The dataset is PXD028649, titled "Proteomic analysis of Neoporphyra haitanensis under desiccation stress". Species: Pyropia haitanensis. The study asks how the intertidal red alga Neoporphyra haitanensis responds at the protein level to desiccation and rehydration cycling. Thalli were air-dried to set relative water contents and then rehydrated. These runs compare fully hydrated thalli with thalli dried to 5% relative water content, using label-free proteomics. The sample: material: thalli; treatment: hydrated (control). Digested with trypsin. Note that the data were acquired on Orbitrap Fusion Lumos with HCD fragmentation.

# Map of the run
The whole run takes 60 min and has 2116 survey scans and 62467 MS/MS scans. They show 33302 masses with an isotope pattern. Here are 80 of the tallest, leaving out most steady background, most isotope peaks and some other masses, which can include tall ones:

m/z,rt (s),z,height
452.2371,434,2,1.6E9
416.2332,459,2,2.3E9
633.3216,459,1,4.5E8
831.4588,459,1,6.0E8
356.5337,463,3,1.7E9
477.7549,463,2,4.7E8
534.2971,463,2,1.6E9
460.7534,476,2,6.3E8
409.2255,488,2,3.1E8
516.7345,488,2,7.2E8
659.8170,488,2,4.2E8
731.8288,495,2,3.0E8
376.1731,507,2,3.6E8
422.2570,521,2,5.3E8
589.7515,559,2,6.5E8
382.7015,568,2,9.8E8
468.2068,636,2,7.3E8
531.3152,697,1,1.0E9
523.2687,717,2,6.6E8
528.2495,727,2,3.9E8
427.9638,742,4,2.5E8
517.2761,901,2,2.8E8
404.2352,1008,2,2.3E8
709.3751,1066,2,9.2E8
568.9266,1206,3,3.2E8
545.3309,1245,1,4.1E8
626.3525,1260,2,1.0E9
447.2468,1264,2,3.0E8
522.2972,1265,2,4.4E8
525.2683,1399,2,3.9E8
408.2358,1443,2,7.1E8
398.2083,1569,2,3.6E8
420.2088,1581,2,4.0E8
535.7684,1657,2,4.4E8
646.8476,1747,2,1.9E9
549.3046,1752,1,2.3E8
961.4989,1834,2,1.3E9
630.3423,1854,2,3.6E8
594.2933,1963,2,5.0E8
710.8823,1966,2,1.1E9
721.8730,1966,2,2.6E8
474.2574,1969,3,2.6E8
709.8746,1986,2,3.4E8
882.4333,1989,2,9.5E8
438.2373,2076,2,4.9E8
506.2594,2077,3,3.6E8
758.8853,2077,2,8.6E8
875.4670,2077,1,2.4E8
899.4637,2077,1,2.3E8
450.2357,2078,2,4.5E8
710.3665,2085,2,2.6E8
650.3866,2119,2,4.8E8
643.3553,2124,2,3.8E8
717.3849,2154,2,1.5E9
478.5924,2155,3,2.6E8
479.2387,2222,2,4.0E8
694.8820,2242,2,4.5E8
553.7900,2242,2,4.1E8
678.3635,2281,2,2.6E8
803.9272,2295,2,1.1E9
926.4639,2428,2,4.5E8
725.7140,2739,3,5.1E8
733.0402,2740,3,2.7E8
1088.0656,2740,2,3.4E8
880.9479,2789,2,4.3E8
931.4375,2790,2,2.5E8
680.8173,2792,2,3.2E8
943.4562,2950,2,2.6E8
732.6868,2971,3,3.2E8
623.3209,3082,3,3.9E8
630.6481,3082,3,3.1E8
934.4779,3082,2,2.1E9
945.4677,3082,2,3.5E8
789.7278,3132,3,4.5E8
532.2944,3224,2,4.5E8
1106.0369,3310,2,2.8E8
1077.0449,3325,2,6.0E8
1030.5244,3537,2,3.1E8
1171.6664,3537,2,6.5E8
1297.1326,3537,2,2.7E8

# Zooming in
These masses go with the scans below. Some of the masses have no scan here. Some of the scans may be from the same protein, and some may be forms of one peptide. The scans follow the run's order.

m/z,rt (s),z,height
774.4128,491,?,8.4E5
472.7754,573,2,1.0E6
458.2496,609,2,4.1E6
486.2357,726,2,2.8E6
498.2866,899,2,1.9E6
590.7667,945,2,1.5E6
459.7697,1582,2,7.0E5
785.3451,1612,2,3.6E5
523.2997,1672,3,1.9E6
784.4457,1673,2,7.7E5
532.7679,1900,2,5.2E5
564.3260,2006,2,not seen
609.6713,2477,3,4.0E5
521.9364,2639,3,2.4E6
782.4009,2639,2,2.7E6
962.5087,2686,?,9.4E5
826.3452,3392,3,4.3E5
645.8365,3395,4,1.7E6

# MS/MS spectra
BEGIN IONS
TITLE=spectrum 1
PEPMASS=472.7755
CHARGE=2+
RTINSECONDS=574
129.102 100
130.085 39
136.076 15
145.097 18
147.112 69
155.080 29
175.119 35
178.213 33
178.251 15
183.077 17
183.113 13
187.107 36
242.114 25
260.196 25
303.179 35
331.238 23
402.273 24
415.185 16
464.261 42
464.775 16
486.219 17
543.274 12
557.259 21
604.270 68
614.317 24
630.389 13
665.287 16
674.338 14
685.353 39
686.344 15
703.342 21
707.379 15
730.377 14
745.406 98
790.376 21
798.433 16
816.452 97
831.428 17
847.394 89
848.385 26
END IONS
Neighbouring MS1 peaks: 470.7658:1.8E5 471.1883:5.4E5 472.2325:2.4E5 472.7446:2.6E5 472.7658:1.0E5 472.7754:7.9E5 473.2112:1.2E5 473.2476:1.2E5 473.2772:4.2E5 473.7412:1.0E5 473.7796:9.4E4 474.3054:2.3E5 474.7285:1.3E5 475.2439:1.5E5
Fragment matches: y1 147.112, y2 260.196, y3 331.238, y4 402.273, y6 630.389, y7 745.406, y8 816.452, b5 543.274, b6 614.317, b7 685.353, b8 798.433, y1-H2O 129.102, y1-NH3 130.085, b2-NH3 183.113, prec-NH3(2+) 464.261, internal-ADEV 415.185
First choice: KADEVAALK
Confidence: 99%
From: Uncharacterized protein (I4F81_005938, A0ACC3C0Q2, Pyropia yezoensis)

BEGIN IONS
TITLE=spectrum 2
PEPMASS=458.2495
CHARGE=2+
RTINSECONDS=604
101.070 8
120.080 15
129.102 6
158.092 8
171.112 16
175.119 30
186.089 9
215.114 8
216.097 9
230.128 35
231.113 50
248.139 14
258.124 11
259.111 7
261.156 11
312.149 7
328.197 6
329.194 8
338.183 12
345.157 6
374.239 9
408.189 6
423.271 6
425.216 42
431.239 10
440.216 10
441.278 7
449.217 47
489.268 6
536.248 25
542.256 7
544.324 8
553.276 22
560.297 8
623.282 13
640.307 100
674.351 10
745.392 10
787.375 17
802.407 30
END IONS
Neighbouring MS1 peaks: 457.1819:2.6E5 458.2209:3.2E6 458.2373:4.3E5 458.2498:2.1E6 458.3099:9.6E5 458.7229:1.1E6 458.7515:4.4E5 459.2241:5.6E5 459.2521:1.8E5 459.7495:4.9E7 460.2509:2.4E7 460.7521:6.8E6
Fragment matches: y2 261.156, y3 374.239, y4 489.268, y5 560.297, y6 674.351, y7 745.392, y8 802.407, b2 171.112, b6 542.256, y1-H2O 129.102, b4-H2O 338.183
First choice: LGANADLNK
Confidence: 99%
From: Uncharacterized protein (I4F81_006008, A0ACC3C032, Pyropia yezoensis)

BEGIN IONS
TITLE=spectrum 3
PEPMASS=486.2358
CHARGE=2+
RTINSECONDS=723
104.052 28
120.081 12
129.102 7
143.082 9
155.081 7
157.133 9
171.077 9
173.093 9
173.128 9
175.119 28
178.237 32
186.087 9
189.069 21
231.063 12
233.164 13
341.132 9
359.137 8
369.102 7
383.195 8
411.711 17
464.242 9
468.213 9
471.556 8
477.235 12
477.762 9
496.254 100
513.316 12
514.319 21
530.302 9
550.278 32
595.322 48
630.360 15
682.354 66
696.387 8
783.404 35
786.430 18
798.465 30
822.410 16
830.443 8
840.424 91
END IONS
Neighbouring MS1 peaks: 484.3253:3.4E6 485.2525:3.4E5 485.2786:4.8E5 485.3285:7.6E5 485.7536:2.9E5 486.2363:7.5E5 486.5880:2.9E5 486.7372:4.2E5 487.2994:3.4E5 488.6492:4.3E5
Fragment matches: y1 175.119, y4 496.254, y5 595.322, y6 682.354, y7 783.404, y8 840.424, b2 189.069, y7-H2O(2+) 383.195, y8-H2O 822.410, y8-H2O(2+) 411.711, b4-H2O 359.137, prec-H2O(2+) 477.235, imm(M) 104.052
First choice: MGTSVGTYR
Confidence: 99%
From: Uncharacterized protein (I4F81_005124, A0ACC3BXY6, Pyropia yezoensis)

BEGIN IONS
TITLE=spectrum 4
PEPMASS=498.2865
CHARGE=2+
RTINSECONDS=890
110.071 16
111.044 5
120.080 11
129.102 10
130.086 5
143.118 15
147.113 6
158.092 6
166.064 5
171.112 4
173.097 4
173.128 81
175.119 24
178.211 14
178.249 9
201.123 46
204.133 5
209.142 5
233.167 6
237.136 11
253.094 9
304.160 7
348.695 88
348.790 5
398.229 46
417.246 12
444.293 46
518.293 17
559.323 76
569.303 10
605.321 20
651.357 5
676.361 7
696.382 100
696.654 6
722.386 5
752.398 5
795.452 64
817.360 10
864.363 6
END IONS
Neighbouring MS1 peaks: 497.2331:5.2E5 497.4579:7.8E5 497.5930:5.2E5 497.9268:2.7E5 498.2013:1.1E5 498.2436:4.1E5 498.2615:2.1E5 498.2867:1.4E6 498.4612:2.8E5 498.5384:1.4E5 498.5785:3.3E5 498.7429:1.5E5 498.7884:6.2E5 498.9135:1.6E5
Fragment matches: y1 175.119, y4 444.293, y5 559.323, y6 696.382, y6(2+) 348.695, y7 795.452, y7(2+) 398.229, b2 201.123, b7 722.386, y1-NH3 158.092, a2 173.128, internal-GL-CO 143.118, internal-GL 171.112, internal-VH-CO 209.142, internal-VH 237.136, internal-HD 253.094, imm(H) 110.071
First choice: SIVHDGLVR
Confidence: 95%
From: Uncharacterized protein (I4F81_005126, A0ACC3BYE0, Pyropia yezoensis)

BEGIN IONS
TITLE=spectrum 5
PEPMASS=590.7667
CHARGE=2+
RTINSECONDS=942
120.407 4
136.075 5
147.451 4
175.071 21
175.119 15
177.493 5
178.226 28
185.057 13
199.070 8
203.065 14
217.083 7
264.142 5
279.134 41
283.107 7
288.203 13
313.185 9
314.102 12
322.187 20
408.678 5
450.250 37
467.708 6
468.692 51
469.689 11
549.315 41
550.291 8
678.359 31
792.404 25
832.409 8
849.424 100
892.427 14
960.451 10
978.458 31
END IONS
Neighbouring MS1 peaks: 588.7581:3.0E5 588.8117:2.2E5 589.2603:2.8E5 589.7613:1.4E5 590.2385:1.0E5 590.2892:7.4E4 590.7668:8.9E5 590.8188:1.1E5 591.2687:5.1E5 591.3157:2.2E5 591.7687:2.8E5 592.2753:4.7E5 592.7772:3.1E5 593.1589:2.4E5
Fragment matches: y1 175.119, y2 322.187, y3 450.250, y4 549.315, y5 678.359, y6 792.404, y7 849.424, y8 978.458, b2 203.065, y7-NH3 832.409, y8-H2O 960.451, b2-H2O 185.057, b3-H2O 314.102, a2 175.071, internal-SE-H2O 199.070, internal-SE 217.083
First choice: DSEGNEVQFR
Confidence: 99%
From: Uncharacterized protein (I4F81_005124, A0ACC3BXY6, Pyropia yezoensis)

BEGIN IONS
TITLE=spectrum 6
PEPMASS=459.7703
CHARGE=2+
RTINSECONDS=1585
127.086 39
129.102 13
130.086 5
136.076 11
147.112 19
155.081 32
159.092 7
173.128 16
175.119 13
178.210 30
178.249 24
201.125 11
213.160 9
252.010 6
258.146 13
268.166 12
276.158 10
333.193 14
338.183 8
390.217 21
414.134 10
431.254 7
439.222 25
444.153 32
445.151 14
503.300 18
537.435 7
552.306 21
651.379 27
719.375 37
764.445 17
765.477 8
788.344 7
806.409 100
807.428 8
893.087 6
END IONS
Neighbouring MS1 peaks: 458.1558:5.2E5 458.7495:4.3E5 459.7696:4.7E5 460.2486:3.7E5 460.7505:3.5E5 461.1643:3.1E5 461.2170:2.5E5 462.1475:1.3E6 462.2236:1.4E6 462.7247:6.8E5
Fragment matches: y1 147.112, y2 276.158, y3 439.222, y4 552.306, y5 651.379, y6 764.445, y7(2+) 431.254, b2 155.081, b3 268.166, y1-H2O 129.102, y1-NH3 130.086, y2-H2O 258.146, a2 127.086, imm(Y) 136.076
First choice: GPLVIYEK
Confidence: 99%
From: Uncharacterized protein (I4F81_006008, A0ACC3C032, Pyropia yezoensis)

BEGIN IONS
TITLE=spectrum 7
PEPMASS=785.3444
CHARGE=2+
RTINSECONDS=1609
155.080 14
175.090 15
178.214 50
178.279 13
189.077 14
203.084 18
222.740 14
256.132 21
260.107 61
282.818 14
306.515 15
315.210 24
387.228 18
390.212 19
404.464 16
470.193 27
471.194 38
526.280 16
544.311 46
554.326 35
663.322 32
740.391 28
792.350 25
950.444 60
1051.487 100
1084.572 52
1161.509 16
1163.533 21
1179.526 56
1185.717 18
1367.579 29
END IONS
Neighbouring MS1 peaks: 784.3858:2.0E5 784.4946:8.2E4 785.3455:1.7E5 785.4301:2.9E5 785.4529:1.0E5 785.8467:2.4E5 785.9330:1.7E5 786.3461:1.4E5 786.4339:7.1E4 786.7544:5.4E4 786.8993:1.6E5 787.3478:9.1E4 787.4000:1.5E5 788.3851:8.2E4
Fragment matches: y4 390.212, y6 663.322, y7 792.350, y9 950.444, y10 1051.487, y11 1179.526, y13 1367.579, b2 203.084, b3 260.107, y11-H2O 1161.509, a2 175.090
First choice: MAGMQTSAESWGTGR
Confidence: 99%
From: Uncharacterized protein (I4F81_006008, A0ACC3C032, Pyropia yezoensis)

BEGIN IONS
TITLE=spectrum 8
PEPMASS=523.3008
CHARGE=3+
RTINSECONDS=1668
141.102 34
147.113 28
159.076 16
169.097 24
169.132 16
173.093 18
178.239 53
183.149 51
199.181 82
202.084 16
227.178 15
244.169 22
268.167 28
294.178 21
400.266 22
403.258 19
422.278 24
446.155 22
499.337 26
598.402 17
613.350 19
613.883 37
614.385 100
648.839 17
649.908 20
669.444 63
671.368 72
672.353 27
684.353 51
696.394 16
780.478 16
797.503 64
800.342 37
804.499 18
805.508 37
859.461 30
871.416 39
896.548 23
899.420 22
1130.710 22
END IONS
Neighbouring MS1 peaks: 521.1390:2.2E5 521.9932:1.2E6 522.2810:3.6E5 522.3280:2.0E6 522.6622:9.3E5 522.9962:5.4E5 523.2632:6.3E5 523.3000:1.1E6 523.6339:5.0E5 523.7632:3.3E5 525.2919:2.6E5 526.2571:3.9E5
Fragment matches: y1 147.113, y2 244.169, y3 400.266, y4 499.337, y5 598.402, y6 669.444, y7 797.503, y12(2+) 671.368, b2 227.178, y7-NH3 780.478, a2 199.181, internal-NSDE 446.155
First choice: LINSDEVQAVVRPK
Confidence: 99%
From: Uncharacterized protein (I4F81_006008, A0ACC3C032, Pyropia yezoensis)

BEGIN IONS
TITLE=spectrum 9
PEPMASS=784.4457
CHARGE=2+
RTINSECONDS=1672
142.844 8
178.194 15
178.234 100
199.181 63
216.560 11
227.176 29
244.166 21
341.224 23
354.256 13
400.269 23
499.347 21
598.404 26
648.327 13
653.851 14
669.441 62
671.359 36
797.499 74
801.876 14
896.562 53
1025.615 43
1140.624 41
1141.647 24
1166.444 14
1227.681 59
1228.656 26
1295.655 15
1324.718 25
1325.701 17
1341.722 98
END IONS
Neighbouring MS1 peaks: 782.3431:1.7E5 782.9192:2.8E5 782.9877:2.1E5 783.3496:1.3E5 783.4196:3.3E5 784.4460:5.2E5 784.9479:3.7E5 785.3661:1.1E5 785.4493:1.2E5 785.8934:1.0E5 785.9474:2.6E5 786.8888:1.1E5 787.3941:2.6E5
The same neutral mass as scan 8, at another charge and at about the same time. Recurring here: that scan's b2, y2, y3, y5, y6, y7 and y12(2+).
Fragment matches: y2 244.166, y3 400.269, y5 598.404, y6 669.441, y7 797.499, y8 896.562, y9 1025.615, y10 1140.624, y11 1227.681, y12 1341.722, y12(2+) 671.359, b2 227.176, b3 341.224, b12 1324.718, b12-H2O(2+) 653.851, a2 199.181
First choice: LINSDEVQAVVRPK
Confidence: 99%
From: Uncharacterized protein (I4F81_006008, A0ACC3C032, Pyropia yezoensis)

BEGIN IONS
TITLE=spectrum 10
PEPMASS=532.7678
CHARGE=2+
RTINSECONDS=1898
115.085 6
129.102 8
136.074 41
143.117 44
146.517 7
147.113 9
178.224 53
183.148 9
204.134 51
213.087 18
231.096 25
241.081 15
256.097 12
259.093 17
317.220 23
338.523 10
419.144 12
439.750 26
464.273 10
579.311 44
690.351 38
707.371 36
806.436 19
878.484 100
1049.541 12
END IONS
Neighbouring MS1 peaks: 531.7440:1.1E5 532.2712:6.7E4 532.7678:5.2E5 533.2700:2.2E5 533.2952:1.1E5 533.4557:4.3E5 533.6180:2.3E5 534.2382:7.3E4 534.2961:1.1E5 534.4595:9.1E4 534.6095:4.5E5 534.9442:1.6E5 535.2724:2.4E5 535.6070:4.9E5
Fragment matches: y1 147.113, y2 204.134, y3 317.220, y5 579.311, y6 707.371, y7 806.436, b2 259.093, y1-H2O 129.102, y6-NH3 690.351, b2-H2O 241.081, a2 231.096
First choice: EEVQDFLGK
Confidence: 99%
From: Uncharacterized protein (I4F81_012434, A0ACC3CIG6, Pyropia yezoensis)

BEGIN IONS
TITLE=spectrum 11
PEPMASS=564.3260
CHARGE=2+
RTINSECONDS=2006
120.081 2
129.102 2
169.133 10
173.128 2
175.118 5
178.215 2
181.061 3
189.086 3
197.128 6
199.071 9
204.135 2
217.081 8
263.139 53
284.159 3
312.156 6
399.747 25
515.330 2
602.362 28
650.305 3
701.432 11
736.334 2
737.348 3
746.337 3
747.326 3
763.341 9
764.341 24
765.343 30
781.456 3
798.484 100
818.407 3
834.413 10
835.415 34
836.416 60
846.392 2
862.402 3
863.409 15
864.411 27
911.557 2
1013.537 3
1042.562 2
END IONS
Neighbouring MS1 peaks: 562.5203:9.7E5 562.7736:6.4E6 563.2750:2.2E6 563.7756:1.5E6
Fragment matches: y1 175.118, y4 515.330, y5 602.362, y6 701.432, y7 798.484, y7(2+) 399.747, y8 911.557, b2 217.081, y7-NH3 781.456, b2-H2O 199.071, b3-H2O 312.156, a2 189.086, internal-PVS 284.159
First choice: ESIPVSQLVR
Confidence: 99%
From: Uncharacterized protein (I4F81_005482, A0ACC3BYH2, Pyropia yezoensis)

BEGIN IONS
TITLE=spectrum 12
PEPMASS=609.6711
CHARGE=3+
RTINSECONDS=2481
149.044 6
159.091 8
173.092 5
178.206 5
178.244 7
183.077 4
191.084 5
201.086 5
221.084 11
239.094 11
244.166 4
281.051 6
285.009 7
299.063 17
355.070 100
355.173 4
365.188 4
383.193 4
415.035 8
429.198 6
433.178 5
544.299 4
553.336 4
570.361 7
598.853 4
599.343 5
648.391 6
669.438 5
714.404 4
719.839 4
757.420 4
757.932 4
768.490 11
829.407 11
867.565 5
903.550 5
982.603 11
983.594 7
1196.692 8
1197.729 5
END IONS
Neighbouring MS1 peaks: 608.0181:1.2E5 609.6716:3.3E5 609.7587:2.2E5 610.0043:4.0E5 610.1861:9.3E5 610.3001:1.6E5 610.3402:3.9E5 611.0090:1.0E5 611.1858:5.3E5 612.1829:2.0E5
Fragment matches: y2 244.166, y5 570.361, y6 669.438, y7 768.490, y8 867.565, y9 982.603, y11 1196.692, y11(2+) 598.853, y12(2+) 648.391, y14(2+) 757.420, b2 201.086, y5-NH3 553.336, b2-H2O 183.077, b4-H2O 383.193, a2 173.092, internal-VDVD 429.198, internal-SMVD 433.178
First choice: EALSMVDVDVVVKPTPK
Confidence: 99%
From: Uncharacterized protein (I4F81_004393, A0ACC3BW55, Pyropia yezoensis)

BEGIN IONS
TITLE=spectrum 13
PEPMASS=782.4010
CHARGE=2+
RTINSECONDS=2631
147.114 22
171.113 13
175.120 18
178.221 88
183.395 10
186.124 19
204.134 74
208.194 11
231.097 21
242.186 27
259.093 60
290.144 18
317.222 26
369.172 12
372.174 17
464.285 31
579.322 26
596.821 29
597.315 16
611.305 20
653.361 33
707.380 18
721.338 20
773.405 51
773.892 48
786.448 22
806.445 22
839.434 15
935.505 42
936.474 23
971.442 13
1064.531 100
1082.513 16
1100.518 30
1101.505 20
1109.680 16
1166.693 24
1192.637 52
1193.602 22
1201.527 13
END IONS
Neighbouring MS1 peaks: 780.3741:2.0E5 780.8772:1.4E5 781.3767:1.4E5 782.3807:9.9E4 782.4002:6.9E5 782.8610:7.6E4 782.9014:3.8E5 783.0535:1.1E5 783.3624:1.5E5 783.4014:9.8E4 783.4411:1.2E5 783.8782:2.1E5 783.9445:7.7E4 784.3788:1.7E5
Relative to scan 10, this peptide measures about 499.27 Da heavier. Recurring here: that scan's b2, y1, y2, y3, y5, y6 and y7.
Fragment matches: y1 147.114, y2 204.134, y3 317.222, y4 464.285, y5 579.322, y6 707.380, y7 806.445, y8 935.505, y9 1064.531, y10 1192.637, y10(2+) 596.821, y11(2+) 653.361, b2 259.093, b3 372.174, b9 1100.518, y2-H2O 186.124, b5-H2O 611.305, b7-H2O 839.434, b9-H2O 1082.513, a2 231.097, prec-H2O(2+) 773.405, prec-NH3(2+) 773.892, internal-LG 171.113
First choice: EELKEEVQDFLGK
Confidence: 99%
From: Uncharacterized protein (I4F81_012434, A0ACC3CIG6, Pyropia yezoensis)

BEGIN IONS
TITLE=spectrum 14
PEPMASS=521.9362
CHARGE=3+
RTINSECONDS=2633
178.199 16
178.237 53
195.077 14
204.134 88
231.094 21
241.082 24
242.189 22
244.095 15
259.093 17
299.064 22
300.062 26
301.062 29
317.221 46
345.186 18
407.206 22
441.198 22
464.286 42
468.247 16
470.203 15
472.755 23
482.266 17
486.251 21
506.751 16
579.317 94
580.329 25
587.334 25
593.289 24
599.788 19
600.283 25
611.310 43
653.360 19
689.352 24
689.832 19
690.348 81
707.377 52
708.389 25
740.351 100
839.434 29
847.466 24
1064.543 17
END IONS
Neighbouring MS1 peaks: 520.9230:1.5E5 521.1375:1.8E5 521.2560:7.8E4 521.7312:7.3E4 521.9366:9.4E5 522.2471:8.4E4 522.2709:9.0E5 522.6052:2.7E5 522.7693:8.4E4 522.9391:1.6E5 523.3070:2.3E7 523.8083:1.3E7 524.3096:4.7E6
Same neutral mass as scan 13, at another charge and at about the same time. Shared peaks include that scan's b2, y2, y3, y4, y5, y6, y9 and y11(2+).
Fragment matches: y2 204.134, y3 317.221, y4 464.286, y5 579.317, y6 707.377, y8(2+) 468.247, y9 1064.543, y11(2+) 653.360, b2 259.093, y6-NH3 690.348, y6-H2O(2+) 345.186, b2-H2O 241.082, b4-H2O 482.266, b5-H2O 611.310, b6-H2O 740.351, internal-LK 242.189, internal-QD 244.095
First choice: EELKEEVQDFLGK
Confidence: 99%
From: Uncharacterized protein (I4F81_012434, A0ACC3CIG6, Pyropia yezoensis)

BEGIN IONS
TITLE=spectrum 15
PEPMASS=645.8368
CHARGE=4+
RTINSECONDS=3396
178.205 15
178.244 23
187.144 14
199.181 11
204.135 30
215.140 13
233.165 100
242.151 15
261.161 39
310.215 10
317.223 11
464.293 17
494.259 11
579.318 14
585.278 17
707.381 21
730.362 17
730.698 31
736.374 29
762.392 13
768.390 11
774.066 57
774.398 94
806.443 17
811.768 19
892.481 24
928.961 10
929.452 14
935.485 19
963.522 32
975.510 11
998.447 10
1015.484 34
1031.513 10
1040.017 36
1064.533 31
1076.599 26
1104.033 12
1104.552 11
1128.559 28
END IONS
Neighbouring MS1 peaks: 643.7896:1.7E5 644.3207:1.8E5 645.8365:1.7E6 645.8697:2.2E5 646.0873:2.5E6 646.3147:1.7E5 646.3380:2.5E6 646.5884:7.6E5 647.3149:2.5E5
Relative to scan 13, the neutral mass is about 1016.53 Da heavier. Shared peaks include that scan's y2, y3, y4, y5, y6, y7, y8 and y9.
Fragment matches: y2 204.135, y3 317.223, y4 464.293, y5 579.318, y6 707.381, y7 806.443, y8 935.485, y9 1064.533, y16(2+) 975.510, y17(2+) 1040.017, y18(2+) 1104.033, y18(3+) 736.374, y19(3+) 774.066, y20(3+) 811.768, b2 261.161, y17-NH3(2+) 1031.513, b9-H2O 1128.559, b15-NH3(2+) 928.961, a2 233.165, internal-LQ 242.151, y19(3+)+i 774.398
First choice: FLLQEETREELKEEVQDFLGK
Confidence: 99%
From: Uncharacterized protein (I4F81_012434, A0ACC3CIG6, Pyropia yezoensis)

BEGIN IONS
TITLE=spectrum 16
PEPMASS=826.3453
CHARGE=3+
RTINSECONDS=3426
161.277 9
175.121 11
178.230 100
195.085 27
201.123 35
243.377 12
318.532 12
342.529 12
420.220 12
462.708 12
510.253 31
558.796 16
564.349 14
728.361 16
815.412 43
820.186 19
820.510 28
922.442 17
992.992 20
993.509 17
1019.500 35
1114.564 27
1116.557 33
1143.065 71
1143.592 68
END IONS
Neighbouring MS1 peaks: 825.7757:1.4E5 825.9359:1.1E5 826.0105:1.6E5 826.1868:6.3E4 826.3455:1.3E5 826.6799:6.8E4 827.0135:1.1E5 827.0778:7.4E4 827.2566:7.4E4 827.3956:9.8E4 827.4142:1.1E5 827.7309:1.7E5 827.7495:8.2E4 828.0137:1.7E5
Fragment matches: no ion series assigned
First choice: unassigned

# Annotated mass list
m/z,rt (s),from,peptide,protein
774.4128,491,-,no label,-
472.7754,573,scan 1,KADEVAALK,Uncharacterized protein (A0ACC3C0Q2)
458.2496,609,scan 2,LGANADLNK,Uncharacterized protein (A0ACC3C032)
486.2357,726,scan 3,MGTSVGTYR,Uncharacterized protein (A0ACC3BXY6)
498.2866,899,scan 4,SIVHDGLVR,Uncharacterized protein (A0ACC3BYE0)
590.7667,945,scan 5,DSEGNEVQFR,Uncharacterized protein (A0ACC3BXY6)
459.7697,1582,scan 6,GPLVIYEK,Uncharacterized protein (A0ACC3C032)
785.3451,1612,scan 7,MAGMQTSAESWGTGR,Uncharacterized protein (A0ACC3C032)
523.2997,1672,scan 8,LINSDEVQAVVRPK,Uncharacterized protein (A0ACC3C032)
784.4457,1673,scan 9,LINSDEVQAVVRPK,Uncharacterized protein (A0ACC3C032)
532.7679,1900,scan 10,EEVQDFLGK,Uncharacterized protein (A0ACC3CIG6)
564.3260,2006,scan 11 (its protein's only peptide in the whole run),ESIPVSQLVR,Uncharacterized protein (A0ACC3BYH2) (rests on one peptide)
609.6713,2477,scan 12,EALSMVDVDVVVKPTPK,Uncharacterized protein (A0ACC3BW55)
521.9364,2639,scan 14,EELKEEVQDFLGK,Uncharacterized protein (A0ACC3CIG6)
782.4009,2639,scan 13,EELKEEVQDFLGK,Uncharacterized protein (A0ACC3CIG6)
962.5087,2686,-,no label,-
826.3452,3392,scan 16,no label,-
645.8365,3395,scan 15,FLLQEETREELKEEVQDFLGK,Uncharacterized protein (A0ACC3CIG6)

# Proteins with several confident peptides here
- Scans 2, 6, 7, 8 and 9: 4 peptides of Uncharacterized protein (I4F81_006008, A0ACC3C032, Pyropia yezoensis). These scans cover residues 56-70, 173-181, 205-212 and 291-304 of its 364 residues.
- Scans 3 and 5: 2 peptides of Uncharacterized protein (I4F81_005124, A0ACC3BXY6, Pyropia yezoensis). These scans cover residues 36-45 and 63-71 of its 121 residues.
- Scans 10, 13, 14 and 15: 3 peptides of Uncharacterized protein (I4F81_012434, A0ACC3CIG6, Pyropia yezoensis). These scans cover residues 170-190 of its 192 residues.